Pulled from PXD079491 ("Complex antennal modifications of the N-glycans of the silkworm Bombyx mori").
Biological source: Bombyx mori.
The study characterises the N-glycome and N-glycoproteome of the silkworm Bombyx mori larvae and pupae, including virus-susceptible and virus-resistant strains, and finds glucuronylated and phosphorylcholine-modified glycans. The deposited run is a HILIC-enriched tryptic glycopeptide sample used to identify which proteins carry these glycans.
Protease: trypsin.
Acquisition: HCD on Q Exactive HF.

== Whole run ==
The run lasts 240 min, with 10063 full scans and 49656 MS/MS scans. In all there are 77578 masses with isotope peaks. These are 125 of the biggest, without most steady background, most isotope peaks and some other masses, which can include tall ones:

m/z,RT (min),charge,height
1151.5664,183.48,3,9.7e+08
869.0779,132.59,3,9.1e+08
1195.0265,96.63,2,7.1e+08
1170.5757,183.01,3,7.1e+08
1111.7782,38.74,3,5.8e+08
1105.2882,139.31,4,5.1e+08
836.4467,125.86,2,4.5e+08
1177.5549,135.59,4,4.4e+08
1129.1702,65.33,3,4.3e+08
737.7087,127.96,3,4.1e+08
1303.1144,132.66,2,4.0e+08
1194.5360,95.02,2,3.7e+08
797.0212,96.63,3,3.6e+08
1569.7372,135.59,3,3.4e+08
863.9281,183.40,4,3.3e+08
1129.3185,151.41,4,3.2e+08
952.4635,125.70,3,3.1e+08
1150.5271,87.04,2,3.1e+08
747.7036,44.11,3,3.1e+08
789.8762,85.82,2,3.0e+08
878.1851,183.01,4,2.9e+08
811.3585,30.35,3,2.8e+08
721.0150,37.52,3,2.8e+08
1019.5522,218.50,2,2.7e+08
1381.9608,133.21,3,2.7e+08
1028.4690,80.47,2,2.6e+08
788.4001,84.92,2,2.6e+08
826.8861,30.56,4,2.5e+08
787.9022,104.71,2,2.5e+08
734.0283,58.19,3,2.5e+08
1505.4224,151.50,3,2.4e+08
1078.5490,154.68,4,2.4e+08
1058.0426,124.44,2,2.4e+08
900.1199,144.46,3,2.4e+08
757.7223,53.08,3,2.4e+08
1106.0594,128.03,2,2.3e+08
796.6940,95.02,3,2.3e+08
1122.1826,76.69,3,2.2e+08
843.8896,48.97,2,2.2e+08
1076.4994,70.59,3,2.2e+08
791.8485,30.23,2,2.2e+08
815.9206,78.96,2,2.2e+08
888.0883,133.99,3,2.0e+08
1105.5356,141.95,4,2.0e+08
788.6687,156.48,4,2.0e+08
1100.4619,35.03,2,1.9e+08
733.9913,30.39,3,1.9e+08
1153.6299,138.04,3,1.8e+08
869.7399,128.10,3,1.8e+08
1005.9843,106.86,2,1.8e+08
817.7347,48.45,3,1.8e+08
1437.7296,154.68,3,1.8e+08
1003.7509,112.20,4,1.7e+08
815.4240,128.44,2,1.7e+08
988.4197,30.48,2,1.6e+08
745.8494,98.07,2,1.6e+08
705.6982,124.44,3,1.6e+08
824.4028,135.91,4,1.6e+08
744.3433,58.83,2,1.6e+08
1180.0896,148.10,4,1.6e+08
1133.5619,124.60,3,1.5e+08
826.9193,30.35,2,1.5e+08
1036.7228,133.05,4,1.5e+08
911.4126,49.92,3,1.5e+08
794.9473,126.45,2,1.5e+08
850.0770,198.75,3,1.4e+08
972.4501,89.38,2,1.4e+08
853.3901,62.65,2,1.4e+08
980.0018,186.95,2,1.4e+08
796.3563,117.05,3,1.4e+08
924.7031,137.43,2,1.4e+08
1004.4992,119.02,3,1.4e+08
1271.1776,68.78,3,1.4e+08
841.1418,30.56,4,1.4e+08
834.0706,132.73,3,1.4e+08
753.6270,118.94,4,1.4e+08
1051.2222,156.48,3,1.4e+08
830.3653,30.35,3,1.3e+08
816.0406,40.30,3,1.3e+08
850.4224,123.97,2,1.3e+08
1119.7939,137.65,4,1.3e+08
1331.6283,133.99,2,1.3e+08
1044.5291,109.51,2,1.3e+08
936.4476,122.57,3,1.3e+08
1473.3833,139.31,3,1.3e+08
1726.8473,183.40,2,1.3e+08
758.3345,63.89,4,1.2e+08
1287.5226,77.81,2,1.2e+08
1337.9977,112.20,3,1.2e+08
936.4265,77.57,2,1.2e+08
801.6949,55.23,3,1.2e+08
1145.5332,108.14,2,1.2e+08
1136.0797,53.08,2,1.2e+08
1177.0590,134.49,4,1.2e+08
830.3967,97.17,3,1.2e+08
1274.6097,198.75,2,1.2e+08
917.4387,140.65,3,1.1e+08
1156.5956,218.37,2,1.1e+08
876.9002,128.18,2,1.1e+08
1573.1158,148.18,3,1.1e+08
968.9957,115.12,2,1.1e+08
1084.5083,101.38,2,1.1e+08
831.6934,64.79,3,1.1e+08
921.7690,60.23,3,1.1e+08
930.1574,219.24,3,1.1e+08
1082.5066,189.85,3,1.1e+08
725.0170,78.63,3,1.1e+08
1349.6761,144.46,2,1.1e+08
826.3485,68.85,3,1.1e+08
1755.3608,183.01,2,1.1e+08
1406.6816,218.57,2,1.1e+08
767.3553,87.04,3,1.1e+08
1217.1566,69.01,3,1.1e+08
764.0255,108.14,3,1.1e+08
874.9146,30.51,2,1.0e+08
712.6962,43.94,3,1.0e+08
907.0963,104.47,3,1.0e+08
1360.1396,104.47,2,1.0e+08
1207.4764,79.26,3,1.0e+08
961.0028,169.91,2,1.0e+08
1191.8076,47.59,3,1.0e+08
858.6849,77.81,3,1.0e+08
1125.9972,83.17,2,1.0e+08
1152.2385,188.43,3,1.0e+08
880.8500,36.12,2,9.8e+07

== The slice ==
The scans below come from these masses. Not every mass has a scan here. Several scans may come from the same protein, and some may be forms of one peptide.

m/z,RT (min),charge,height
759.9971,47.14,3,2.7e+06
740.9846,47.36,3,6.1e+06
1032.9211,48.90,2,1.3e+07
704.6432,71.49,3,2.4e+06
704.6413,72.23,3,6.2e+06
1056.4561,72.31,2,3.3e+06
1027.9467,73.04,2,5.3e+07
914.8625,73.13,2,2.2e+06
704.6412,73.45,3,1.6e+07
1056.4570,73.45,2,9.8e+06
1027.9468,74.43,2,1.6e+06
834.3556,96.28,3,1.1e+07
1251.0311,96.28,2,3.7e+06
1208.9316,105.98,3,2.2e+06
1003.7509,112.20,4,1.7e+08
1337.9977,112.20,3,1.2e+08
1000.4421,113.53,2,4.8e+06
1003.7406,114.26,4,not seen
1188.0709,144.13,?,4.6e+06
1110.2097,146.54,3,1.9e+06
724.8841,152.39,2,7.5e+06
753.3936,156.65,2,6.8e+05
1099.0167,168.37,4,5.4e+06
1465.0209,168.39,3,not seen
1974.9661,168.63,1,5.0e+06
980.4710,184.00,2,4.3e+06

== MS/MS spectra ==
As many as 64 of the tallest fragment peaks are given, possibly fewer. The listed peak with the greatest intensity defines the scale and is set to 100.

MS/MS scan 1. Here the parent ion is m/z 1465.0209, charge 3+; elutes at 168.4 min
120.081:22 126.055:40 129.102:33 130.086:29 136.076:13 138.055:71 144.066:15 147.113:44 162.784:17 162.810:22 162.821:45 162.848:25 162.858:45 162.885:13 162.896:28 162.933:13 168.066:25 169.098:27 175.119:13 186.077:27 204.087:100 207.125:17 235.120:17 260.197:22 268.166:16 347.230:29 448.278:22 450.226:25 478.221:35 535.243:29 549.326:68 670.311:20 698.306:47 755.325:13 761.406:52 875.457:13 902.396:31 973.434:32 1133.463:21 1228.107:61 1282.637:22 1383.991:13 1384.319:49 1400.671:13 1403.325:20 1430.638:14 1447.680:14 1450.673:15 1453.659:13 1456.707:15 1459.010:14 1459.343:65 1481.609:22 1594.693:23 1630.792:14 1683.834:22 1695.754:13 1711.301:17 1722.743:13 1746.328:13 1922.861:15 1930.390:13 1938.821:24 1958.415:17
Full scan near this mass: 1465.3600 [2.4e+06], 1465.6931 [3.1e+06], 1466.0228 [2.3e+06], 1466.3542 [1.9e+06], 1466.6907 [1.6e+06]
What it could be: {"WGPHGYGFAC[Carbamidomethyl]GSGFLQTDGLTEEEISASRPFYNPDTTSIK": "98%"}
Protein: Muscle LIM protein (692826, Q2F677)
Ions assigned:
120.081,imm(F)
129.102,y1-H2O
130.086,y1-NH3
136.076,imm(Y)
147.113,y1
207.125,PH-CO internal
235.120,PH internal
260.197,y2
347.230,y3
448.278,y4
450.226,a4
478.221,b4
535.243,b5
549.326,y5
670.311,a6
698.306,b6
755.325,b7
761.406,y7
875.457,y8
902.396,b8
973.434,b9
1133.463,b10
1228.107,y22(2+)
1282.637,y11
1456.707,y26(2+)
1459.010,precursor-H2O(3+)
1459.343,precursor-NH3(3+)
1481.609,b14
1594.693,b15
1630.792,y30(2+)
1683.834,y15
1722.743,b16
1746.328,y32(2+)
1922.861,b35(2+)
1938.821,b18
1958.415,y36(2+)

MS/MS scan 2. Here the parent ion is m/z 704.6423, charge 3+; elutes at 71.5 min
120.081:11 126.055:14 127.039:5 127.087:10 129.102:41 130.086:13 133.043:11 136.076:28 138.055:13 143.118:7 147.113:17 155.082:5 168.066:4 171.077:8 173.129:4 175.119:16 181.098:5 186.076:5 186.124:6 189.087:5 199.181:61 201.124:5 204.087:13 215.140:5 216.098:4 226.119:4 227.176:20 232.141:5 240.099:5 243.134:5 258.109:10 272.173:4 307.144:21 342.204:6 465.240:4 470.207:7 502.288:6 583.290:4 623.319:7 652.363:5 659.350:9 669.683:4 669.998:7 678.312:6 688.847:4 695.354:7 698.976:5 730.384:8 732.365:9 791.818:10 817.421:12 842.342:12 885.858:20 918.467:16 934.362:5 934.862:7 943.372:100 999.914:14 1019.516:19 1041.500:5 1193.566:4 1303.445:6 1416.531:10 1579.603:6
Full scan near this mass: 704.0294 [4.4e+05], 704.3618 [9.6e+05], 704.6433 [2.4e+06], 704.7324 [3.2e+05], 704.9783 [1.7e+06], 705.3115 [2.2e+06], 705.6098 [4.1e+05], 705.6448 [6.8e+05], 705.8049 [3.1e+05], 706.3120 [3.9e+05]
What it could be: {"LLDSTNC[Carbamidomethyl]SEH[Carbamidomethyl]EGELYC[Carbamidomethyl]K": "50%", "LLDSTNC[Carbamidomethyl]SEHE[Carbamidomethyl]GELYC[Carbamidomethyl]K": "10%", "LLDSTNC[Carbamidomethyl]SEHEGE[Carbamidomethyl]LYC[Carbamidomethyl]K": "10%", "LLDSTNC[Carbamidomethyl]SE[Carbamidomethyl]HEGELYC[Carbamidomethyl]K": "5%", "another sequence or form": "25%"}
Protein: Muscle LIM protein (692826, Q2F677), if the peptide is right
Ions assigned (best match):
129.102,y1-H2O
130.086,y1-NH3
133.043,imm(C(cam))
136.076,imm(Y)
147.113,y1
171.077,ST-H2O internal
189.087,ST internal
199.181,a2
215.140,EL-CO internal
216.098,TN internal
227.176,b2
243.134,EL internal
307.144,y2
342.204,b3
470.207,y3
583.290,y4
791.818,y12(2+)
842.342,y13(2+)
885.858,y14(2+)
934.362,y15-H2O(2+)
934.862,y15-NH3(2+)
943.372,y15(2+)
999.914,y16(2+)

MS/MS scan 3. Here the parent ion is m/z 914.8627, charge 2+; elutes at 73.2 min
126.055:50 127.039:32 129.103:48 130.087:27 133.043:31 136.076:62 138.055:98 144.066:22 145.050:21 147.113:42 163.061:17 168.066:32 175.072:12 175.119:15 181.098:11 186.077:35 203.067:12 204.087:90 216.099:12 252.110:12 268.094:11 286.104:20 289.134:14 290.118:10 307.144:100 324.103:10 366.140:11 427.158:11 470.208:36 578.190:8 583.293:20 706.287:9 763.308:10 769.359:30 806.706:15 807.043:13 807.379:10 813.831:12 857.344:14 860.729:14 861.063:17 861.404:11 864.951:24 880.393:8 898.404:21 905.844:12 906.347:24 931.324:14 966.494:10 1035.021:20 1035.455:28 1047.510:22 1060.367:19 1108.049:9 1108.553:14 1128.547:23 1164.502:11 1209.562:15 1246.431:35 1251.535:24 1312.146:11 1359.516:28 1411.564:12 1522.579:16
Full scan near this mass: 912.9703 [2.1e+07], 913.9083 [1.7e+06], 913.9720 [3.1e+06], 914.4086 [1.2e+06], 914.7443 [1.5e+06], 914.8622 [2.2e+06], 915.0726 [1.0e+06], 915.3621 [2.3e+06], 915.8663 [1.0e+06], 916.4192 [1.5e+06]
What it could be: {"DSTNC[Carbamidomethyl]SEHEGELYC[Carbamidomethyl]K": "99%"}
Protein: Muscle LIM protein (692826, Q2F677)
Ions assigned:
129.103,y1-H2O
130.087,y1-NH3
133.043,imm(C(cam))
136.076,imm(Y)
147.113,y1
175.072,a2
203.067,b2
216.099,TN internal
286.104,b3-H2O
289.134,y2-H2O
290.118,y2-NH3
307.144,y2
324.103,YC[Carbamidomethyl] internal
470.208,y3
578.190,b5
583.293,y4
706.287,y11(2+)
763.308,y12(2+)
769.359,y6
813.831,y13(2+)
857.344,y14(2+)
880.393,y7-H2O
898.404,y7
906.347,precursor-NH3(2+)
931.324,b8
1035.455,y8
1060.367,b9
1164.502,y9
1246.431,b11
1251.535,y10
1359.516,b12
1411.564,y11
1522.579,b13

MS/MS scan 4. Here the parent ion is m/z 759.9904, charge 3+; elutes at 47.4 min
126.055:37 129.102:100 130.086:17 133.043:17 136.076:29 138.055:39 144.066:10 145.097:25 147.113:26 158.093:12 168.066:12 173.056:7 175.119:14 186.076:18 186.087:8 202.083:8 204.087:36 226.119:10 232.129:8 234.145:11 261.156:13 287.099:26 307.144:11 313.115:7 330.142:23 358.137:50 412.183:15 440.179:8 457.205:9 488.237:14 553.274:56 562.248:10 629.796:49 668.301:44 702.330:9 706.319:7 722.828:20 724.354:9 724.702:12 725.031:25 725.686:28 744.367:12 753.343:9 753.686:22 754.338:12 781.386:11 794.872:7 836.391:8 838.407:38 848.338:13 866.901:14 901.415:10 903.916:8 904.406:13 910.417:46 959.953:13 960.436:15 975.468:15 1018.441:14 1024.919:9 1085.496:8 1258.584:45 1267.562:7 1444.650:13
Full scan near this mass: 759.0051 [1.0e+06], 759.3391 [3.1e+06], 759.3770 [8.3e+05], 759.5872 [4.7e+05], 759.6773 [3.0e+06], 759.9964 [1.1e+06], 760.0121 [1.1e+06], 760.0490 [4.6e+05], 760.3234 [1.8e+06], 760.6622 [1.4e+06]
What it could be: {"[Carbamidomethyl]-RLDSTNC[Carbamidomethyl]C[Carbamidomethyl]EGSDKDIYC[Carbamidomethyl]K": "25%", "another sequence or form": "75%"}
Protein: Muscle LIM protein (692826, Q2F677), if the peptide is right
Ions assigned:
129.102,y1-H2O
130.086,y1-NH3
133.043,imm(C(cam))
136.076,imm(Y)
147.113,y1
307.144,y2
744.367,b6
848.338,b14(2+)
1085.496,y9

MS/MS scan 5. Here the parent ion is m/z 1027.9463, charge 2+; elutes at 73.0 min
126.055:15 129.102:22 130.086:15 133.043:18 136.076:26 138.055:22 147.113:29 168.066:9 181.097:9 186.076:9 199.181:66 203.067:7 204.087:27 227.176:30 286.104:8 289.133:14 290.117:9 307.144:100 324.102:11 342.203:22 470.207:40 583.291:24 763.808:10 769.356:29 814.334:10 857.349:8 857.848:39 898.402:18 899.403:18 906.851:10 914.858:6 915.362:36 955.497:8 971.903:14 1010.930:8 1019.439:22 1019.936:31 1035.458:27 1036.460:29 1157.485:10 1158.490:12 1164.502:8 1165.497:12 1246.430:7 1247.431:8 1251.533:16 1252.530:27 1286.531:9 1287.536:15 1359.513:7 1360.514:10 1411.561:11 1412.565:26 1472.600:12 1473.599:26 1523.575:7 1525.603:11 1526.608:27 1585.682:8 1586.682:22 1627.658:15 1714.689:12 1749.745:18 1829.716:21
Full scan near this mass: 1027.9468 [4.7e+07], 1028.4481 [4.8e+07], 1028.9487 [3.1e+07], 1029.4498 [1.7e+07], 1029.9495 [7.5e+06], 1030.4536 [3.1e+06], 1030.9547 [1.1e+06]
Compared with scan 3, this peptide measures about 226.17 Da heavier. Recurring here: that scan's y4, y6, y7, y8, y9, y10, y11 and y14(2+). Shifted by that mass: scan 3's b8 to 1157.485 (b10 here), b9 to 1286.531 (b11 here), b11 to 1472.600 (b13 here), b12 to 1585.682 (b14 here).
What it could be: {"LLDSTNC[Carbamidomethyl]SEHEGELYC[Carbamidomethyl]K": "99%"}
Protein: Muscle LIM protein (692826, Q2F677)
Ions assigned:
129.102,y1-H2O
130.086,y1-NH3
133.043,imm(C(cam))
136.076,imm(Y)
147.113,y1
199.181,a2
203.067,DS internal
227.176,b2
289.133,y2-H2O
290.117,y2-NH3
307.144,y2
324.102,YC[Carbamidomethyl] internal
342.203,b3
470.207,y3
583.291,y4
769.356,y6
857.349,y14(2+)
898.402,y7
899.403,y7 13C
914.858,y15(2+)
1019.439,precursor-NH3(2+)
1019.936,precursor-NH3(2+) 13C
1035.458,y8
1036.460,y8 13C
1157.485,b10
1158.490,b10 13C
1164.502,y9
1251.533,y10
1286.531,b11
1287.536,b11 13C
1411.561,y11
1472.600,b13
1525.603,y12
1585.682,b14

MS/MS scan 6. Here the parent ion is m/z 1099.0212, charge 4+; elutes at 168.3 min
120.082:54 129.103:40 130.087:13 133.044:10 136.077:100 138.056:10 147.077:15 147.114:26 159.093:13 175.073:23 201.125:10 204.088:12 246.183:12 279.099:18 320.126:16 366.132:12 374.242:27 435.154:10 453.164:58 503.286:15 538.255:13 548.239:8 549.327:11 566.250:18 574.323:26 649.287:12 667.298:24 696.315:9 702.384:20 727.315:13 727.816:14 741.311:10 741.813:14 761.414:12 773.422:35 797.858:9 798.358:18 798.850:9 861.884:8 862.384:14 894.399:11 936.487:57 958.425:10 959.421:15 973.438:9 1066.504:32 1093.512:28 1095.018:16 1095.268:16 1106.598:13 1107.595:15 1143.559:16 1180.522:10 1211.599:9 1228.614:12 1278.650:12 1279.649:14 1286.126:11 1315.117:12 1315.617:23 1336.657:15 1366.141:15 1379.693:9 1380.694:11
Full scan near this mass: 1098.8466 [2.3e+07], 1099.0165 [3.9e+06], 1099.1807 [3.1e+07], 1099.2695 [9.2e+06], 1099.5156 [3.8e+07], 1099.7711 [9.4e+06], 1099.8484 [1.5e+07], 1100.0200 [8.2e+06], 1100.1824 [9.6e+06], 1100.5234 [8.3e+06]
The same neutral mass as scan 1, in a different charge state and at about the same time. Recurring here: that scan's b9, y1, y5 and y7.
What it could be: {"WGPHGYGFAC[Carbamidomethyl]GSGFLQTDGLTEEEISASRPFYNPDTTSIK": "60%", "another sequence or form": "40%"}
Protein: Muscle LIM protein (692826, Q2F677), if the peptide is right
Ions assigned:
120.082,imm(F)
129.103,y1-H2O
130.087,y1-NH3
133.044,imm(C(cam))
136.077,imm(Y)
147.114,y1
159.093,imm(W)
549.327,y5
741.311,b14(2+)
741.813,b14(2+) 13C
761.414,y7
797.858,b15(2+)
861.884,b16(2+)
862.384,b16(2+) 13C
973.438,b9

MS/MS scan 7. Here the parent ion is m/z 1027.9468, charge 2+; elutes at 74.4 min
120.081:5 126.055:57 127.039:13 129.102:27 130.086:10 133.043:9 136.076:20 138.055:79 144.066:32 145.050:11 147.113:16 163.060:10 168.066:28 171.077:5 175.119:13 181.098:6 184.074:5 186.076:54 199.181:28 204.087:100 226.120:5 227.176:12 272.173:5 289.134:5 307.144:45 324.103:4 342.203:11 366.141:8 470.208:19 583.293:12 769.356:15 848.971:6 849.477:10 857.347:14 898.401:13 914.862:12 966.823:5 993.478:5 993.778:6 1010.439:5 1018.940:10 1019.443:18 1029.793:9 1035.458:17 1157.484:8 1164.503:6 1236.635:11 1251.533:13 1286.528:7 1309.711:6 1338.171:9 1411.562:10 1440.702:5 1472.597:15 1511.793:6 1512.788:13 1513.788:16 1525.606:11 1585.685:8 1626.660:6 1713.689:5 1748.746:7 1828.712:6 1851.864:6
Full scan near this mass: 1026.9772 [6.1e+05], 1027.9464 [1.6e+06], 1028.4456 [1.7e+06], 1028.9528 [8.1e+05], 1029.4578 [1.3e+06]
The same precursor as scan 5. Shared peaks include scan 5's y7, y8, y9, y10, y11, y12, y14(2+) and y15(2+).
What it could be: {"LLDSTNC[Carbamidomethyl]SEHEGELYC[Carbamidomethyl]K": "99%"}
Protein: Muscle LIM protein (692826, Q2F677)
Ions assigned:
129.102,y1-H2O
130.086,y1-NH3
133.043,imm(C(cam))
136.076,imm(Y)
147.113,y1
199.181,a2
227.176,b2
289.134,y2-H2O
307.144,y2
342.203,b3
470.208,y3
583.293,y4
769.356,y6
857.347,y14(2+)
898.401,y7
914.862,y15(2+)
1018.940,precursor-H2O(2+)
1019.443,precursor-H2O(2+) 13C
1035.458,y8
1157.484,b10
1164.503,y9
1251.533,y10
1286.528,b11
1411.562,y11
1472.597,b13
1525.606,y12
1585.685,b14
1626.660,y13
1713.689,y14
1748.746,b15
1828.712,y15

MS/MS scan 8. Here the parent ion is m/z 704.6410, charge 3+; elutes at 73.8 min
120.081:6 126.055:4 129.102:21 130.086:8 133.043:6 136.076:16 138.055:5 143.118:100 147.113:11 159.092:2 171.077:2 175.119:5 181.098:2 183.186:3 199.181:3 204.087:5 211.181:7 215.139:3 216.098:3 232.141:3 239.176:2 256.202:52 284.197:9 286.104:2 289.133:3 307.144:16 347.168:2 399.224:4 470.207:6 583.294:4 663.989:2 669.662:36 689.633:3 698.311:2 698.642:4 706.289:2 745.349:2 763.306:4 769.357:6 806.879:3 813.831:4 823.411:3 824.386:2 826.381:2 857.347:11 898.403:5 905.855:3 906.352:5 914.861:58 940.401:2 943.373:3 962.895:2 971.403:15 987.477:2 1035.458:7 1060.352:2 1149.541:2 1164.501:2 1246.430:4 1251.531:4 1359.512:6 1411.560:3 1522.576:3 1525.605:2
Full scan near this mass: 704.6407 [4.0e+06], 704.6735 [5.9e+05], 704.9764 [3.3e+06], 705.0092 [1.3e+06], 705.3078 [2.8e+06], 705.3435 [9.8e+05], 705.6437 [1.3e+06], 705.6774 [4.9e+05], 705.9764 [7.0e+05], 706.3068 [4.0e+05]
Compared with scan 7, this peptide measures about 57.02 Da heavier. Recurring here: that scan's y7, y8, y9, y10, y11, y12, y14(2+) and y15(2+). Shifted by that mass: scan 7's b2 to 284.197, b3 to 399.224.
What it could be: {"[Carbamidomethyl]-LLDSTNC[Carbamidomethyl]SEHEGELYC[Carbamidomethyl]K": "85%", "another sequence or form": "15%"}
Protein: Muscle LIM protein (692826, Q2F677)
Ions assigned:
129.102,y1-H2O
130.086,y1-NH3
133.043,imm(C(cam))
136.076,imm(Y)
143.118,a1
147.113,y1
216.098,TN internal
256.202,a2
284.197,b2
289.133,y2-H2O
307.144,y2
399.224,b3
470.207,y3
583.294,y4
698.642,precursor-H2O(3+)
706.289,y11(2+)
763.306,y12(2+)
769.357,y6
813.831,y13(2+)
857.347,y14(2+)
898.403,y7
905.855,y15-H2O(2+)
906.352,y15-NH3(2+)
914.861,y15(2+)
962.895,y16-NH3(2+)
971.403,y16(2+)
1035.458,y8
1164.501,y9
1251.531,y10
1411.560,y11
1525.605,y12

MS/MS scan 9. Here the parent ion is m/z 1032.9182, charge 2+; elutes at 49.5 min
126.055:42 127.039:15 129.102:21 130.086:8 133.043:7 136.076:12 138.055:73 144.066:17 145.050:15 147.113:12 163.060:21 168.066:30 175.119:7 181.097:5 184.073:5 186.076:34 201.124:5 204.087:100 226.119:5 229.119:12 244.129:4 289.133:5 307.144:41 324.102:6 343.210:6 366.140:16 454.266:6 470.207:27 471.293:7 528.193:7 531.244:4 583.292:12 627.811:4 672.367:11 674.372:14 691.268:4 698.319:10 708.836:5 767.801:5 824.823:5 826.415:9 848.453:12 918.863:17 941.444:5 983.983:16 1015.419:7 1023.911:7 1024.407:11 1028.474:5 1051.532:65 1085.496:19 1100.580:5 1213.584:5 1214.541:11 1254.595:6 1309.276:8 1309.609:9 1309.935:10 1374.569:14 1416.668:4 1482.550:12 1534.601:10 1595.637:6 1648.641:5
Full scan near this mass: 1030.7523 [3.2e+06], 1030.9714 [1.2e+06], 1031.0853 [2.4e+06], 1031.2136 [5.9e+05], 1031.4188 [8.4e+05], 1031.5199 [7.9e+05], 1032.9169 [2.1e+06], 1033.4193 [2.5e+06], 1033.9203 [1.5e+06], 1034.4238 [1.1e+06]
What it could be: {"LDSTNC[Carbamidomethyl]C[Carbamidomethyl]EGSDKDIYC[Carbamidomethyl]K": "99%"}
Protein: Muscle LIM protein (692826, Q2F677)
Ions assigned:
129.102,y1-H2O
130.086,y1-NH3
133.043,imm(C(cam))
136.076,imm(Y)
147.113,y1
201.124,a2
229.119,b2
289.133,y2-H2O
307.144,y2
470.207,y3
531.244,b5
583.292,y4
691.268,b6
698.319,y5
767.801,y12(2+)
824.823,y13(2+)
826.415,y6
918.863,y15(2+)
941.444,y7
1023.911,precursor-H2O(2+)
1024.407,precursor-NH3(2+)
1028.474,y8
1085.496,y9
1214.541,y10
1374.569,y11
1482.550,b13
1534.601,y12
1595.637,b14
1648.641,y13

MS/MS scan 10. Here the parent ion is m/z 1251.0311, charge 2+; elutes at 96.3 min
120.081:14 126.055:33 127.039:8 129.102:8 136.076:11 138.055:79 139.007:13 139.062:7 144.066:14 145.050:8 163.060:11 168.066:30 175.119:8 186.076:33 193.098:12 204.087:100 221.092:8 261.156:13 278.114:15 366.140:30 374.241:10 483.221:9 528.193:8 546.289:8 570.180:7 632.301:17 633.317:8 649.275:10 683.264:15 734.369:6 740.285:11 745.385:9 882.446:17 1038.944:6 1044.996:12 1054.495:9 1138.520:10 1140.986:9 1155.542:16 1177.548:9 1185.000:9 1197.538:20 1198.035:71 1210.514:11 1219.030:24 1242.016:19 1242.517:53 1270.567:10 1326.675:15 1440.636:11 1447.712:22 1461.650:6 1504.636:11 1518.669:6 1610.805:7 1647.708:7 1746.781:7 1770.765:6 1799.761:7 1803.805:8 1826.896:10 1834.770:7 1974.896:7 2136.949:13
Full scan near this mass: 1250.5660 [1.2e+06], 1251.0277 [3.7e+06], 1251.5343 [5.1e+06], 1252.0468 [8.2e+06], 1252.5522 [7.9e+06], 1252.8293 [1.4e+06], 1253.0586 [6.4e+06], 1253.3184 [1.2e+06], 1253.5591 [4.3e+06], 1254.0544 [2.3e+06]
What it could be: {"GYGFGGGAGC[Carbamidomethyl]LSM[Oxidation]DTGDHLKGENAGG": "90%"}
Protein: Muscle LIM protein (692826, Q2F677)
Ions assigned:
120.081,imm(F)
136.076,imm(Y)
193.098,a2
221.092,b2
278.114,b3
632.301,y7
649.275,b8-H2O
745.385,y8
882.446,y9
1038.944,y22(2+)
1054.495,y11
1138.520,y12-NH3
1140.986,y24(2+)
1155.542,y12
1185.000,b24(2+)
1219.030,precursor-CH4SO(2+)
1242.016,precursor-H2O(2+)
1242.517,precursor-NH3(2+)
1270.567,y13
1440.636,y15-CH4SO
1504.636,y15
1770.765,y18-CH4SO
1834.770,y18

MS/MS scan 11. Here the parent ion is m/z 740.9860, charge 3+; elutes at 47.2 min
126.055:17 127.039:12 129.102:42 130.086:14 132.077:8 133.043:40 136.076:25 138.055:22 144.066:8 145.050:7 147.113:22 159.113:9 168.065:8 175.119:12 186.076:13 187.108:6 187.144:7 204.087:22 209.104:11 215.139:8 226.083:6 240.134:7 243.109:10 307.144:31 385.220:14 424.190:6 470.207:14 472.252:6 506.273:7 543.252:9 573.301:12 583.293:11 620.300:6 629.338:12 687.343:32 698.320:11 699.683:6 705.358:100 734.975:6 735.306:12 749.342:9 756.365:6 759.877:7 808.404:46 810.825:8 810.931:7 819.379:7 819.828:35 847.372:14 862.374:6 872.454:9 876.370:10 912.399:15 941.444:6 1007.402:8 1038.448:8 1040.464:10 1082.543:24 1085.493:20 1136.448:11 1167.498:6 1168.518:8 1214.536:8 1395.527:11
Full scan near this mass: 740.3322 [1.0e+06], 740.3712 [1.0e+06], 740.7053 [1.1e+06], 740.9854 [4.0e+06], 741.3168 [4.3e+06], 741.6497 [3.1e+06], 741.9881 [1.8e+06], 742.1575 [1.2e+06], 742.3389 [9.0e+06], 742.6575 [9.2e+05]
Against scan 9, this peptide measures about 156.11 Da heavier. The peaks in common include that scan's y1, y2, y3, y4, y5, y7, y9 and y10. Shifted by that mass: scan 9's b5 to 687.343 (b6 here), b6 to 847.372 (b7 here).
What it could be: {"RLDSTNC[Carbamidomethyl]C[Carbamidomethyl]EGSDKDIYC[Carbamidomethyl]K": "99%"}
Protein: Muscle LIM protein (692826, Q2F677)
Ions assigned:
129.102,y1-H2O
130.086,y1-NH3
133.043,imm(C(cam))
136.076,imm(Y)
147.113,y1
307.144,y2
385.220,b3
424.190,b7(2+)
470.207,y3
472.252,b4
543.252,y9(2+)
573.301,b5
583.293,y4
687.343,b6
698.320,y5
734.975,precursor-H2O(3+)
735.306,precursor-NH3(3+)
808.404,y6-H2O
810.825,b14-H2O(2+)
819.379,a7
819.828,b14(2+)
847.372,b7
876.370,b15(2+)
941.444,y7
1007.402,b8
1085.493,y9
1136.448,b9
1214.536,y10
1395.527,b12

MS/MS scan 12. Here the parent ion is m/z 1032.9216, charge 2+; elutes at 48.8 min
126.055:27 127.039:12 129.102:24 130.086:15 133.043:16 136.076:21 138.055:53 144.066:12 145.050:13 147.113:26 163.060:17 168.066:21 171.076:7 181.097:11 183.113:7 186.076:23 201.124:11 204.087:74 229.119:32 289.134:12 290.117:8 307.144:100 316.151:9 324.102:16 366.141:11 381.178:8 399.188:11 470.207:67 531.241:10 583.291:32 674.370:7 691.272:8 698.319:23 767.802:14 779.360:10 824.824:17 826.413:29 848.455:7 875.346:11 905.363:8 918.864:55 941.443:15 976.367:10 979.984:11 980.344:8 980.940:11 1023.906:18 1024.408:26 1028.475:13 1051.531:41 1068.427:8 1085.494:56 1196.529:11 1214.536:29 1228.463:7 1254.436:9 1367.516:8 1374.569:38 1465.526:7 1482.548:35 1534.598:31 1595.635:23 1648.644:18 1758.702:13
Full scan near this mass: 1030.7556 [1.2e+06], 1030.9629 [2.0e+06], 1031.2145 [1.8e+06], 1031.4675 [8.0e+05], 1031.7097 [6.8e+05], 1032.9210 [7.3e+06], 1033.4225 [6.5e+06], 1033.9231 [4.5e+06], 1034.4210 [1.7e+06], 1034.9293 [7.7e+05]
Same precursor as scan 9. The peaks in common include scan 9's y9, y10, y11, y12, y12(2+), y13, y13(2+) and y15(2+).
What it could be: {"LDSTNC[Carbamidomethyl]C[Carbamidomethyl]EGSDKDIYC[Carbamidomethyl]K": "99%"}
Protein: Muscle LIM protein (692826, Q2F677)
Ions assigned:
129.102,y1-H2O
130.086,y1-NH3
133.043,imm(C(cam))
136.076,imm(Y)
147.113,y1
201.124,a2
229.119,b2
289.134,y2-H2O
290.117,y2-NH3
307.144,y2
316.151,b3
324.102,YC[Carbamidomethyl] internal
399.188,b4-H2O
470.207,y3
531.241,b5
583.291,y4
691.272,b6
698.319,y5
767.802,y12(2+)
824.824,y13(2+)
826.413,y6
875.346,y14(2+)
918.864,y15(2+)
941.443,y7
980.344,b8
1023.906,precursor-H2O(2+)
1024.408,precursor-NH3(2+)
1028.475,y8
1085.494,y9
1196.529,y10-H2O
1214.536,y10
1367.516,b12
1374.569,y11
1465.526,b13-NH3
1482.548,b13
1534.598,y12
1595.635,b14
1648.644,y13
1758.702,b15

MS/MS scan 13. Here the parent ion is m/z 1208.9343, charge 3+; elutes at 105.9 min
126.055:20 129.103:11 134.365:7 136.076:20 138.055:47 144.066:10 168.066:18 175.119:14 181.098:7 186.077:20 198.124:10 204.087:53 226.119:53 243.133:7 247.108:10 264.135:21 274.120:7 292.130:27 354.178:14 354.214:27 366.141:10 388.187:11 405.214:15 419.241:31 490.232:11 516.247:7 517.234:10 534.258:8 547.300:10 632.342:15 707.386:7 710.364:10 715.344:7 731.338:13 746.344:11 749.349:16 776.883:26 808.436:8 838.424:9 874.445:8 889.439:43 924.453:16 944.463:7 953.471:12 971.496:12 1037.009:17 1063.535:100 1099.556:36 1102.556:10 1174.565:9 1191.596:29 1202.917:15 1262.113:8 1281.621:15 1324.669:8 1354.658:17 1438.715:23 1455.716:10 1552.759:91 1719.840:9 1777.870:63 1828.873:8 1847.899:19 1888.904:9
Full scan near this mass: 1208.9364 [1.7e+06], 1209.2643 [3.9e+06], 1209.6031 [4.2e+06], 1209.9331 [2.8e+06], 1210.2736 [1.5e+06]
What it could be: {"QYIESQPQKPQQTYQPQPTYQPQQYQPFR": "99%"}
Protein: Putative cuticle protein (BmorCPR32, C0H6M4)
Ions assigned:
136.076,imm(Y)
175.119,y1
198.124,QP-CO internal
226.119,QP internal
243.133,IE internal
264.135,a2
274.120,b2-H2O
292.130,b2
354.178,QPQ internal
354.214,PQK internal
388.187,b3-NH3
405.214,b3
419.241,y3
490.232,TYQP internal
516.247,b4-H2O
517.234,b4-NH3
534.258,b4
547.300,y4
707.386,PQKPQQ internal
710.364,y5
715.344,PQPTYQ internal
731.338,b6-H2O
749.349,b6
776.883,y12(2+)
838.424,y6
889.439,y14(2+)
924.453,b15(2+)
944.463,y15-H2O(2+)
953.471,y15(2+)
1037.009,b17(2+)
1063.535,y8
1102.556,b9
1174.565,y9-NH3
1191.596,y9
1202.917,precursor-H2O(3+)
1262.113,y20(2+)
1281.621,b21(2+)
1354.658,y10
1438.715,y23(2+)
1455.716,b12
1552.759,y12
1719.840,b14
1777.870,y14
1847.899,b15
1888.904,y15-NH3

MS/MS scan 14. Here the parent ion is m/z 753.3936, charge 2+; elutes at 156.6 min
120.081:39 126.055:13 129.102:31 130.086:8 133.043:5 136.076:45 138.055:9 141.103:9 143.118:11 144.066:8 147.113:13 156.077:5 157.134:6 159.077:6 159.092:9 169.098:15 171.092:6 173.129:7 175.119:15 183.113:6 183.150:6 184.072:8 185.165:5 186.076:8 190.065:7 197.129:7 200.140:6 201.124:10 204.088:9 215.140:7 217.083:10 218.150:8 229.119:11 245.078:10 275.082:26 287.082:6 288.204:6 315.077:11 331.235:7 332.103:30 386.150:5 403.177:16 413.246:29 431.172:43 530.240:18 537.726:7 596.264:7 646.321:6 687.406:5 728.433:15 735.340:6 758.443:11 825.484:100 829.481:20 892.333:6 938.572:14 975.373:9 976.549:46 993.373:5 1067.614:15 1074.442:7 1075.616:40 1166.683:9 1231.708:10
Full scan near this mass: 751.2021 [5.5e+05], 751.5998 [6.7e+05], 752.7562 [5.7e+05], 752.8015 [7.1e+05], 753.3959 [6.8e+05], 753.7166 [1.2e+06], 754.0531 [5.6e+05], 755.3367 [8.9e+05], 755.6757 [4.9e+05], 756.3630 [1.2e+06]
What it could be: {"[Carbamidomethyl]-C[Carbamidomethyl]GGVVFAAEQVLAK": "70%", "another sequence or form": "30%"}
Protein: Muscle LIM protein (692826, Q2F677), if the peptide is right
Ions assigned:
120.081,imm(F)
129.102,y1-H2O
130.086,y1-NH3
133.043,imm(C(cam))
147.113,y1
190.065,a1
200.140,y2-H2O
201.124,y2-NH3
218.150,y2
275.082,b2
331.235,y3
332.103,b3
403.177,a4
431.172,b4
530.240,b5
687.406,y6
758.443,y7
829.481,y8
976.549,y9
1075.616,y10
1231.708,y12

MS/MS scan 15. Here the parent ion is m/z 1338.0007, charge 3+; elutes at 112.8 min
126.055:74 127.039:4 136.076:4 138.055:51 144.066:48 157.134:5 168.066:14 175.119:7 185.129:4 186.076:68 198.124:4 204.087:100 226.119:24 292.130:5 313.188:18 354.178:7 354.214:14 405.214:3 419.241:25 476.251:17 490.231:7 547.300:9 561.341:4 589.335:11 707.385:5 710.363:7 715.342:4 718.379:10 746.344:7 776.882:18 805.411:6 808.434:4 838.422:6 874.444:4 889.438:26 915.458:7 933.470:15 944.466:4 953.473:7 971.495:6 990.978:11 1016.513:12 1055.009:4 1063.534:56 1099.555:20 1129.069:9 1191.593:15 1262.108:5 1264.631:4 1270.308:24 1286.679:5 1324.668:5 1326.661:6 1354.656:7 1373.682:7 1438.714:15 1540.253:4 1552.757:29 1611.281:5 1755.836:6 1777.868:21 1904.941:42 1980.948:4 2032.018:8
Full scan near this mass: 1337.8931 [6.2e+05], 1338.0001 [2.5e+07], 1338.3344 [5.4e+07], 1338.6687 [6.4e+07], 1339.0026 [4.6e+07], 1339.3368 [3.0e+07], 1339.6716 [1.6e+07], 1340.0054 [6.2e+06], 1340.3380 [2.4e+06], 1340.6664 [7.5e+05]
What it could be: {"ALQYIESQPQKPQQTYQPQPTYQPQQYQPFR with O-linked sugar of composition HexNAc1 (+203.079 Da); the site is not settled": "90%"}
Protein: Putative cuticle protein (BmorCPR32, C0H6M4)
Ions assigned:
136.076,imm(Y)
138.055,ox HexNAc fragment
144.066,ox HexNAc fragment
157.134,a2
168.066,ox HexNAc-2H2O
175.119,y1
185.129,b2
186.076,ox HexNAc-H2O
198.124,QP-CO internal
204.087,ox HexNAc
226.119,QP internal
292.130,QY internal
313.188,b3
354.178,QPQ internal
354.214,PQK internal
405.214,LQY internal
419.241,y3
476.251,b4
490.231,TYQP internal
547.300,y4
561.341,a5
589.335,b5
707.385,PQKPQQ internal
710.363,y5
715.342,PQPTYQ internal
718.379,b6
746.344,PQQTYQ internal
776.882,y12(2+)
805.411,b7
838.422,y6
889.438,y14(2+)
915.458,b8-H2O
933.470,b8
944.466,y15-H2O(2+)
953.473,y15(2+)
1016.513,b17(2+)
1063.534,y8
1129.069,b19(2+)
1191.593,y9
1262.108,y20(2+)
1270.308,Y0(3+)
1286.679,b11
1354.656,y10
1373.682,b23(2+)
1438.714,y23(2+)
1552.757,y12
1777.868,y14
1904.941,Y0(2+)
2032.018,b17

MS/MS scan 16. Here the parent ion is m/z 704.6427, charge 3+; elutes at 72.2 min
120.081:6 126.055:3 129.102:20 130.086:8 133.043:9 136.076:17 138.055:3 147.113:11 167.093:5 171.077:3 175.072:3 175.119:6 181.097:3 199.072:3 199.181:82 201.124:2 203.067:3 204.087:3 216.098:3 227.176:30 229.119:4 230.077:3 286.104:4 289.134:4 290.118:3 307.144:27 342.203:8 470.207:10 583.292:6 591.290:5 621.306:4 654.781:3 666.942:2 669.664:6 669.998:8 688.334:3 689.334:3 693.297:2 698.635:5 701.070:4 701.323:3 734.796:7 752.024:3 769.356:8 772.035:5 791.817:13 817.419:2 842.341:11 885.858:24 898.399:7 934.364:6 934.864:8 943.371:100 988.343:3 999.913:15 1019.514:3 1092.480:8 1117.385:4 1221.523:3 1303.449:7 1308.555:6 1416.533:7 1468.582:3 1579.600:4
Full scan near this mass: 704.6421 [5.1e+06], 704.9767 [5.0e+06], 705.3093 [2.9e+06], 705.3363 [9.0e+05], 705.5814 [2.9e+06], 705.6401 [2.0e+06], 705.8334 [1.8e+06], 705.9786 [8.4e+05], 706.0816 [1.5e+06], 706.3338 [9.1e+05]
Same precursor as scan 8, but 2 min earlier. A modification may sit on another residue here, which would move the fragments between the two sites. Recurring here: that scan's y1, y2, y3, y4, y6 and y7.
What it could be: {"LLDSTNC[Carbamidomethyl]SEH[Carbamidomethyl]EGELYC[Carbamidomethyl]K": "90%"}
Protein: Muscle LIM protein (692826, Q2F677)
Ions assigned:
129.102,y1-H2O
130.086,y1-NH3
133.043,imm(C(cam))
136.076,imm(Y)
147.113,y1
175.072,DS-CO internal
199.181,a2
201.124,LD-CO internal
203.067,DS internal
216.098,TN internal
227.176,b2
229.119,LD internal
289.134,y2-H2O
290.118,y2-NH3
307.144,y2
342.203,b3
470.207,y3
583.292,y4
654.781,y10(2+)
666.942,y16(3+)
698.635,precursor-H2O(3+)
734.796,y11(2+)
769.356,y6
791.817,y12(2+)
842.341,y13(2+)
885.858,y14(2+)
898.399,y7
934.364,y15-H2O(2+)
934.864,y15-NH3(2+)
943.371,y15(2+)
999.913,y16(2+)
1092.480,y8
1221.523,y9
1308.555,y10
1468.582,y11

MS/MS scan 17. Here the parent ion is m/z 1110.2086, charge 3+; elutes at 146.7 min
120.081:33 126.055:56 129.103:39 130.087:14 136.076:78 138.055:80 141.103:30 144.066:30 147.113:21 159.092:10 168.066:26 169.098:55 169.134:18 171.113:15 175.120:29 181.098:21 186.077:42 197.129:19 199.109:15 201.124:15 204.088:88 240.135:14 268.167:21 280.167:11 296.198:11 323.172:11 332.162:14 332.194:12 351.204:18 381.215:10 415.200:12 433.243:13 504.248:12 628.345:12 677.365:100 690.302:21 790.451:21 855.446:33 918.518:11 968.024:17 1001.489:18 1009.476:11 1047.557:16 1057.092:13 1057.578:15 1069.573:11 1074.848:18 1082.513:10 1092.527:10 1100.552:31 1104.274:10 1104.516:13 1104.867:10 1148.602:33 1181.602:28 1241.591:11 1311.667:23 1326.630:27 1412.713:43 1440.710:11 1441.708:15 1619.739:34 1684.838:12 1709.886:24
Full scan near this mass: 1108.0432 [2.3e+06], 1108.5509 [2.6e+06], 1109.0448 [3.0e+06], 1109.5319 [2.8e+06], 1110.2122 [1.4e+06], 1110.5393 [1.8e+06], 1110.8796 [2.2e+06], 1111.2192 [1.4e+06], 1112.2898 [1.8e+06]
What it could be: {"GFGYGHAPTLVSTDSEPTVTYTEQLPFTGQK": "90%"}
Protein: Muscle LIM protein (692826, Q2F677)
Ions assigned:
120.081,imm(F)
129.103,y1-H2O
130.087,y1-NH3
136.076,imm(Y)
141.103,AP-CO internal
147.113,y1
169.098,AP internal
171.113,PT-CO internal
181.098,PT-H2O internal
199.109,PT internal
201.124,TV internal
332.194,y3
433.243,y4
677.365,y6
690.302,b7
790.451,y7
855.446,y15(2+)
918.518,y8
1001.489,b10
1009.476,b20(2+)
1047.557,y9
1100.552,b11
1148.602,y10
1311.667,y11
1326.630,b25(2+)
1412.713,y12
1619.739,b16
1709.886,y15

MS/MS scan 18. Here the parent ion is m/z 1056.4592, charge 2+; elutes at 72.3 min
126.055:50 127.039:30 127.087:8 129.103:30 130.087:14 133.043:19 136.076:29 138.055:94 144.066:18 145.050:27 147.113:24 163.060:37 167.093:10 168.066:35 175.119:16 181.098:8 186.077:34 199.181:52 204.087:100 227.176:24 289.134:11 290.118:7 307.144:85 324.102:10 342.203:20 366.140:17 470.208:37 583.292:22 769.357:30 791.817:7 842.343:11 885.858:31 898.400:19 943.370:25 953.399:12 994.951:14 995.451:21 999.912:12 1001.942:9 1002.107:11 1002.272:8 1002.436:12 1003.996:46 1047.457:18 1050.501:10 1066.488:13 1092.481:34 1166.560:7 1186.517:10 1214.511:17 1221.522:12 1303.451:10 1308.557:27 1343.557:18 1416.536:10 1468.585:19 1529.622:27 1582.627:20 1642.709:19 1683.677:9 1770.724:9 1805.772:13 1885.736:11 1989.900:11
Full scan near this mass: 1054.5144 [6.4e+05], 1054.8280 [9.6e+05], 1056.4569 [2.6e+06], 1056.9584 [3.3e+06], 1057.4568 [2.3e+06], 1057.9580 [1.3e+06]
Same neutral mass as scan 16, in a different charge state and at about the same time. Shared peaks include scan 16's y9, y10, y11, y12(2+), y13(2+), y14(2+), y15(2+) and y16(2+).
What it could be: {"LLDSTNC[Carbamidomethyl]SEH[Carbamidomethyl]EGELYC[Carbamidomethyl]K": "75%", "another sequence or form": "25%"}
Protein: Muscle LIM protein (692826, Q2F677), if the peptide is right
Ions assigned:
129.103,y1-H2O
130.087,y1-NH3
133.043,imm(C(cam))
136.076,imm(Y)
147.113,y1
199.181,a2
227.176,b2
289.134,y2-H2O
290.118,y2-NH3
307.144,y2
324.102,YC[Carbamidomethyl] internal
342.203,b3
470.208,y3
583.292,y4
769.357,y6
791.817,y12(2+)
842.343,y13(2+)
885.858,y14(2+)
898.400,y7
943.370,y15(2+)
999.912,y16(2+)
1047.457,precursor-H2O(2+)
1092.481,y8
1186.517,a10
1214.511,b10
1221.522,y9
1308.557,y10
1343.557,b11
1468.585,y11
1529.622,b13
1582.627,y12
1642.709,b14
1683.677,y13
1770.724,y14
1805.772,b15
1885.736,y15

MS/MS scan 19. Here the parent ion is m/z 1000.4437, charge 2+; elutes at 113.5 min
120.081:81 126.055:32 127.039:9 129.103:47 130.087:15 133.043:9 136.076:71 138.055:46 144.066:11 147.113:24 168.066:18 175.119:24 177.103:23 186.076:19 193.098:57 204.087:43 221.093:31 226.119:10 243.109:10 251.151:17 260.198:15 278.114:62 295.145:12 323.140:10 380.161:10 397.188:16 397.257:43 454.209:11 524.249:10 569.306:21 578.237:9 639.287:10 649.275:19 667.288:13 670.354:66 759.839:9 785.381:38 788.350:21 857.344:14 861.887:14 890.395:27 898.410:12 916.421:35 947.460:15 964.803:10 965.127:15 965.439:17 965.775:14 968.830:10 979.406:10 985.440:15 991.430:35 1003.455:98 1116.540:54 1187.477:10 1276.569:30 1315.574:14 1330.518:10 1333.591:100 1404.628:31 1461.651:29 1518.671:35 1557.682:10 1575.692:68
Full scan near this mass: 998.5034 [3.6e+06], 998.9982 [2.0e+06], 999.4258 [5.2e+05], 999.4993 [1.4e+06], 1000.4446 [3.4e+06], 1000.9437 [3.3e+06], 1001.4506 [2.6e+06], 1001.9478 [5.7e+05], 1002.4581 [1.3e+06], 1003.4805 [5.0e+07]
Compared with scan 10, this peptide measures about 501.17 Da lighter. Recurring here: that scan's b2 and b3. Shifted by that mass, divided by the ion's charge: scan 10's y15 to 1003.455 (y9 here), y18 to 1333.591 (y12 here), y22(2+) to 788.350 (y16(2+) here), y24(2+) to 890.395 (y18(2+) here).
What it could be: {"GYGFGGGAGC[Carbamidomethyl]LSMDTGDHLK": "99%"}
Protein: Muscle LIM protein (692826, Q2F677)
Ions assigned:
120.081,imm(F)
129.103,y1-H2O
130.087,y1-NH3
133.043,imm(C(cam))
136.076,imm(Y)
147.113,y1
193.098,a2
221.093,b2
243.109,GGGA internal
251.151,HL internal
260.198,y2
278.114,b3
397.257,y3
569.306,y5
578.237,b7-H2O
639.287,a8
649.275,b8-H2O
667.288,b8
670.354,y6
759.839,y15(2+)
785.381,y7
788.350,y16(2+)
861.887,y17(2+)
890.395,y18(2+)
898.410,y8-H2O
916.421,y8
979.406,b11-H2O
985.440,y9-H2O
991.430,precursor-H2O(2+)
1003.455,y9
1116.540,y10
1276.569,y11
1315.574,y12-H2O
1330.518,b14
1333.591,y12
1404.628,y13
1461.651,y14
1518.671,y15
1557.682,y16-H2O
1575.692,y16

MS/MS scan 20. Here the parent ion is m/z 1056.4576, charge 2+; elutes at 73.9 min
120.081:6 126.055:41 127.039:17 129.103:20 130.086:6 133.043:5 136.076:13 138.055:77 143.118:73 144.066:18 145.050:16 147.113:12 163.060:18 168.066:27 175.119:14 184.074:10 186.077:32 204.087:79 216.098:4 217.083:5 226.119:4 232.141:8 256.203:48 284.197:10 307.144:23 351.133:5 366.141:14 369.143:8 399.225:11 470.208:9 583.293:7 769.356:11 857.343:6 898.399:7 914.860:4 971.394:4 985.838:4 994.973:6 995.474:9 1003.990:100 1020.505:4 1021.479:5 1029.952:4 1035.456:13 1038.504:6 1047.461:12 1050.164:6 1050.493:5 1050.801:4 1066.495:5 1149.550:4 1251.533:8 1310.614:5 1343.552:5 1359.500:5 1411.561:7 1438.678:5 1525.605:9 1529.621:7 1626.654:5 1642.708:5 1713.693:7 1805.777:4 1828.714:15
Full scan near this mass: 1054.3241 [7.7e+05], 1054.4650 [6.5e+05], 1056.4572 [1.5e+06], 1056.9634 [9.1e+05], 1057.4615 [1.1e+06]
Same neutral mass as scan 8, in a different charge state and at about the same time. Shared peaks include that scan's y7, y8, y10, y11, y12, y14(2+), y15(2+) and y16(2+).
What it could be: {"[Carbamidomethyl]-LLDSTNC[Carbamidomethyl]SEHEGELYC[Carbamidomethyl]K": "65%", "another sequence or form": "35%"}
Protein: Muscle LIM protein (692826, Q2F677), if the peptide is right
Ions assigned:
129.103,y1-H2O
130.086,y1-NH3
133.043,imm(C(cam))
136.076,imm(Y)
143.118,a1
147.113,y1
256.203,a2
284.197,b2
307.144,y2
399.225,b3
470.208,y3
583.293,y4
769.356,y6
857.343,y14(2+)
898.399,y7
914.860,y15(2+)
971.394,y16(2+)
1035.456,y8
1251.533,y10
1343.552,b11
1411.561,y11
1525.605,y12
1529.621,b13
1626.654,y13
1642.708,b14
1713.693,y14
1805.777,b15
1828.714,y15

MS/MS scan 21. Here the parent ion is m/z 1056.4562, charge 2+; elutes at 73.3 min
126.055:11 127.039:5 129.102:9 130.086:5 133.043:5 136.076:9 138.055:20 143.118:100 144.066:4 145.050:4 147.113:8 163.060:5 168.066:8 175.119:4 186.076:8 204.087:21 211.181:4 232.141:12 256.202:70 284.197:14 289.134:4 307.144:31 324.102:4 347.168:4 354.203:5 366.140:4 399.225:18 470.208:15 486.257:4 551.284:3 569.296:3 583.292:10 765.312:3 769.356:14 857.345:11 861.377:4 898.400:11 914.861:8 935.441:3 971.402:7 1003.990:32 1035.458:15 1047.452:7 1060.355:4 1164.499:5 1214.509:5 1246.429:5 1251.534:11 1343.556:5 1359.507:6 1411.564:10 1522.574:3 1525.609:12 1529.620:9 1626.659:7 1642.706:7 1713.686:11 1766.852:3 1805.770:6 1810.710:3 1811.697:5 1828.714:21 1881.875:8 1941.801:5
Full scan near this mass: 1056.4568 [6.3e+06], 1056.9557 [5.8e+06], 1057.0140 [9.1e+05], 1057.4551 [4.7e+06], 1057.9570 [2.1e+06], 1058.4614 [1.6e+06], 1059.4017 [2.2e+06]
What it could be: {"[Carbamidomethyl]-LLDSTNC[Carbamidomethyl]SEHEGELYC[Carbamidomethyl]K": "50%", "another sequence or form": "50%"}
Protein: Muscle LIM protein (692826, Q2F677), if the peptide is right
Ions assigned:
129.102,y1-H2O
130.086,y1-NH3
133.043,imm(C(cam))
136.076,imm(Y)
143.118,a1
147.113,y1
256.202,a2
284.197,b2
289.134,y2-H2O
307.144,y2
324.102,YC[Carbamidomethyl] internal
399.225,b3
470.208,y3
486.257,b4
569.296,b5-H2O
583.292,y4
765.312,b13(2+)
769.356,y6
857.345,y14(2+)
861.377,b7
898.400,y7
914.861,y15(2+)
971.402,y16(2+)
1035.458,y8
1047.452,precursor-H2O(2+)
1164.499,y9
1214.509,b10
1251.534,y10
1343.556,b11
1411.564,y11
1525.609,y12
1529.620,b13
1626.659,y13
1642.706,b14
1713.686,y14
1805.770,b15
1810.710,y15-H2O
1811.697,y15-NH3
1828.714,y15
1941.801,y16

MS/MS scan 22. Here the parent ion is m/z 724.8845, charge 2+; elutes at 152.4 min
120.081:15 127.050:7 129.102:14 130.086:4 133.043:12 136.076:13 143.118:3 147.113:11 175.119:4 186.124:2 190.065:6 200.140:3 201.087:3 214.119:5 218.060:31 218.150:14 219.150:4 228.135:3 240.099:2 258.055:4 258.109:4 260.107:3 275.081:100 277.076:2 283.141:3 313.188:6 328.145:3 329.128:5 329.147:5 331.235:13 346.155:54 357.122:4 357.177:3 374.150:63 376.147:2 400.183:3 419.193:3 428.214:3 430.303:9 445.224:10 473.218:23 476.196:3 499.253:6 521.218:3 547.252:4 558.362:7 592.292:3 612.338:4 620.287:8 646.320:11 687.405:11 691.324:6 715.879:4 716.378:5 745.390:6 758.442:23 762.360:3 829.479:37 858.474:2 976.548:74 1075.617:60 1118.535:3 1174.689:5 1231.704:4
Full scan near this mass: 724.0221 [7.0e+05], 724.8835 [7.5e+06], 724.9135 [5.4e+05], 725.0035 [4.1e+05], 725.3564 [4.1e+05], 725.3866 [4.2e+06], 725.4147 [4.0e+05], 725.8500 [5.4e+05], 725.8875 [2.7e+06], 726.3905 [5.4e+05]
What it could be: {"C[Carbamidomethyl]GGVVFAAEQVLAK": "99%"}
Protein: Muscle LIM protein (692826, Q2F677)
Ions assigned:
120.081,imm(F)
129.102,y1-H2O
130.086,y1-NH3
133.043,a1
147.113,y1
190.065,a2
200.140,y2-H2O
201.087,AE internal
214.119,GGV internal
218.060,b2
218.150,y2
228.135,QV internal
240.099,EQ-H2O internal
258.109,EQ internal
275.081,b3
313.188,GGVV internal
329.147,AEQ internal
331.235,y3
346.155,a4
357.177,EQV internal
374.150,b4
400.183,AAEQ internal
419.193,FAAE internal
428.214,AEQV internal
430.303,y4
445.224,a5
473.218,b5
558.362,y5
592.292,a6
620.287,b6
687.405,y6
691.324,b7
715.879,precursor-H2O(2+)
716.378,precursor-H2O(2+) 13C
758.442,y7
762.360,b8
829.479,y8
976.548,y9
1075.617,y10
1118.535,b11
1174.689,y11
1231.704,y12

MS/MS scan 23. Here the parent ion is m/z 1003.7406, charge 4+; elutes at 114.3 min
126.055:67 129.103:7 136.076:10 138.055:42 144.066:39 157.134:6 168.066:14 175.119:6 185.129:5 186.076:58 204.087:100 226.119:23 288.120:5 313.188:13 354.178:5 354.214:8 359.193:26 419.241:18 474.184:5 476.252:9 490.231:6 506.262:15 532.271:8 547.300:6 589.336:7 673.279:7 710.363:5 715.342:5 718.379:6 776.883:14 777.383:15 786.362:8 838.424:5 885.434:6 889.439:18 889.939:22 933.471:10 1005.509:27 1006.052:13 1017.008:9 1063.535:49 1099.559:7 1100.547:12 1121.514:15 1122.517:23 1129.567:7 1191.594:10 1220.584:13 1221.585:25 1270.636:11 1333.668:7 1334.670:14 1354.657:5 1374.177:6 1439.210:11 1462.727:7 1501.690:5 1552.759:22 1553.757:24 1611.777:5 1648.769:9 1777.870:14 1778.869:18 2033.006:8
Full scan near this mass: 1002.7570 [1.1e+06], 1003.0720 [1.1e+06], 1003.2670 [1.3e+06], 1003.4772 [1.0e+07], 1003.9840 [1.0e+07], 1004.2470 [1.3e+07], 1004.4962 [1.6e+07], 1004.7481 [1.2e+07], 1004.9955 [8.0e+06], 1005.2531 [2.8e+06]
What it could be: unidentified

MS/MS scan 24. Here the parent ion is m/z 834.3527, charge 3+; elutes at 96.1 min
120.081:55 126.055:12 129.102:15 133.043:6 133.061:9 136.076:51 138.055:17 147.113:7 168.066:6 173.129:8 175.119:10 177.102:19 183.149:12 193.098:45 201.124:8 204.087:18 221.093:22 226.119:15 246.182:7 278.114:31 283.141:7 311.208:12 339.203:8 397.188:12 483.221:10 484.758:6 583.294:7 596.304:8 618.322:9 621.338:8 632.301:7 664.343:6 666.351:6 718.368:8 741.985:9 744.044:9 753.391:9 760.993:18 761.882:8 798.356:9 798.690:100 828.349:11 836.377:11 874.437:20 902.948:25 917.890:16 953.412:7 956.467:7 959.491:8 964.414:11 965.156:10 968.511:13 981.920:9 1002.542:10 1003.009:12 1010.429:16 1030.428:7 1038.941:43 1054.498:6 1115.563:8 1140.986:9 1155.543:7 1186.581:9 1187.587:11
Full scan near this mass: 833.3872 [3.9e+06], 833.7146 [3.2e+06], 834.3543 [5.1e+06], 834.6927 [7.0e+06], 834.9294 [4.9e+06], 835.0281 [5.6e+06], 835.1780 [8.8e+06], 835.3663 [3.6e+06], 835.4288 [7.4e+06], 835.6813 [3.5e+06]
The same neutral mass as scan 10, in a different charge state and at about the same time. Recurring here: scan 10's b2, b3, y7, y11, y12, y22(2+) and y24(2+).
What it could be: {"GYGFGGGAGC[Carbamidomethyl]LSM[Oxidation]DTGDHLKGENAGG": "90%"}
Protein: Muscle LIM protein (692826, Q2F677)
Ions assigned:
120.081,imm(F)
133.043,imm(C(cam))
133.061,y2
136.076,imm(Y)
193.098,a2
221.093,b2
278.114,b3
632.301,y7
741.985,y23(3+)
760.993,y24(3+)
828.349,precursor-H2O(3+)
917.890,y18(2+)
953.412,y19(2+)
981.920,y20(2+)
1010.429,y21(2+)
1030.428,y22-NH3(2+)
1038.941,y22(2+)
1054.498,y11
1140.986,y24(2+)
1155.543,y12

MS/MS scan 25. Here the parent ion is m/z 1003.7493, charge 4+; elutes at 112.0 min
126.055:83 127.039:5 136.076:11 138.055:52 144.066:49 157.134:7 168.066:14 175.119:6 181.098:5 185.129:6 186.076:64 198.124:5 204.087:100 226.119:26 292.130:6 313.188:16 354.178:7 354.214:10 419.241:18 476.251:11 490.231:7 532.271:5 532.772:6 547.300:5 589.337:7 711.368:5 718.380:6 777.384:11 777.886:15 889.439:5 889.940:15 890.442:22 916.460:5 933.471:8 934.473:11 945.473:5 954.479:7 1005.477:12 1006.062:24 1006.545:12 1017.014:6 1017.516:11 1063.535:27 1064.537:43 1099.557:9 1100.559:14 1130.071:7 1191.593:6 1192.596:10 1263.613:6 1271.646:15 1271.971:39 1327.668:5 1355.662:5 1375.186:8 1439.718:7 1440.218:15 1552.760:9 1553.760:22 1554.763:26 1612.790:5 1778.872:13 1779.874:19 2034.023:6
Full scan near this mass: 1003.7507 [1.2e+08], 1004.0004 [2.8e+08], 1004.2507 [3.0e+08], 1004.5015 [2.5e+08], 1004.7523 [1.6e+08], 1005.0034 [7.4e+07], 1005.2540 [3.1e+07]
What it could be: no reliable match

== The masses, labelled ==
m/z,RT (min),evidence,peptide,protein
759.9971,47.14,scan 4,[Carbamidomethyl]-RLDSTNC[Carbamidomethyl]C[Carbamidomethyl]EGSDKDIYC[Carbamidomethyl]K (only a guess),"Muscle LIM protein (Q2F677), if the peptide is right"
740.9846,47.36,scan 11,RLDSTNC[Carbamidomethyl]C[Carbamidomethyl]EGSDKDIYC[Carbamidomethyl]K,Muscle LIM protein (Q2F677)
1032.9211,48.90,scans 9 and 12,LDSTNC[Carbamidomethyl]C[Carbamidomethyl]EGSDKDIYC[Carbamidomethyl]K,Muscle LIM protein (Q2F677)
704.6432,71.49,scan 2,LLDSTNC[Carbamidomethyl]SEH[Carbamidomethyl]EGELYC[Carbamidomethyl]K (uncertain),"Muscle LIM protein (Q2F677), if the peptide is right"
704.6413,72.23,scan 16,LLDSTNC[Carbamidomethyl]SEH[Carbamidomethyl]EGELYC[Carbamidomethyl]K,Muscle LIM protein (Q2F677)
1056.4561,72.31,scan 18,LLDSTNC[Carbamidomethyl]SEH[Carbamidomethyl]EGELYC[Carbamidomethyl]K (uncertain),"Muscle LIM protein (Q2F677), if the peptide is right"
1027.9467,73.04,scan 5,LLDSTNC[Carbamidomethyl]SEHEGELYC[Carbamidomethyl]K,Muscle LIM protein (Q2F677)
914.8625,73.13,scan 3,DSTNC[Carbamidomethyl]SEHEGELYC[Carbamidomethyl]K,Muscle LIM protein (Q2F677)
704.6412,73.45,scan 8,[Carbamidomethyl]-LLDSTNC[Carbamidomethyl]SEHEGELYC[Carbamidomethyl]K,Muscle LIM protein (Q2F677)
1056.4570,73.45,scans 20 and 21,[Carbamidomethyl]-LLDSTNC[Carbamidomethyl]SEHEGELYC[Carbamidomethyl]K (uncertain),"Muscle LIM protein (Q2F677), if the peptide is right"
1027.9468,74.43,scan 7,LLDSTNC[Carbamidomethyl]SEHEGELYC[Carbamidomethyl]K,Muscle LIM protein (Q2F677)
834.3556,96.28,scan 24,GYGFGGGAGC[Carbamidomethyl]LSM[Oxidation]DTGDHLKGENAGG,Muscle LIM protein (Q2F677)
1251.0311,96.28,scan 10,GYGFGGGAGC[Carbamidomethyl]LSM[Oxidation]DTGDHLKGENAGG,Muscle LIM protein (Q2F677)
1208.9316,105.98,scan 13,QYIESQPQKPQQTYQPQPTYQPQQYQPFR,BmorCPR32
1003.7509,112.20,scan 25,not assigned,-
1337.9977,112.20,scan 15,"ALQYIESQPQKPQQTYQPQPTYQPQQYQPFR plus O-linked sugar of composition HexNAc1 (+203.079 Da), site not determined",BmorCPR32
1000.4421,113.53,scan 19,GYGFGGGAGC[Carbamidomethyl]LSMDTGDHLK,Muscle LIM protein (Q2F677)
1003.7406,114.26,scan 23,not assigned,-
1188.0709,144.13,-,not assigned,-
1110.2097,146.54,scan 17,GFGYGHAPTLVSTDSEPTVTYTEQLPFTGQK,Muscle LIM protein (Q2F677)
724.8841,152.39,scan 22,C[Carbamidomethyl]GGVVFAAEQVLAK,Muscle LIM protein (Q2F677)
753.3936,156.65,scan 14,[Carbamidomethyl]-C[Carbamidomethyl]GGVVFAAEQVLAK (uncertain),"Muscle LIM protein (Q2F677), if the peptide is right"
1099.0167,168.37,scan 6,WGPHGYGFAC[Carbamidomethyl]GSGFLQTDGLTEEEISASRPFYNPDTTSIK (uncertain),"Muscle LIM protein (Q2F677), if the peptide is right"
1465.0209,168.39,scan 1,WGPHGYGFAC[Carbamidomethyl]GSGFLQTDGLTEEEISASRPFYNPDTTSIK,Muscle LIM protein (Q2F677)
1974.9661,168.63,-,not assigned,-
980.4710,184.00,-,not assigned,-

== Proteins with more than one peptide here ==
- Scans 1, 3, 5, 7, 8, 9, 10, 11, 12, 16, 17, 19, 22 and 24: 9 peptides of Muscle LIM protein (692826, Q2F677). These scans cover residues 44-60, 71-96, 151-168, 222-235, 276-315 and 383-413 of its 494 residues. Scans 2, 4, 6, 14, 18, 20 and 21 may belong here too.
- Scans 13 and 15: 2 peptides of Putative cuticle protein (BmorCPR32, C0H6M4). These scans cover residues 123-153 of its 154 residues.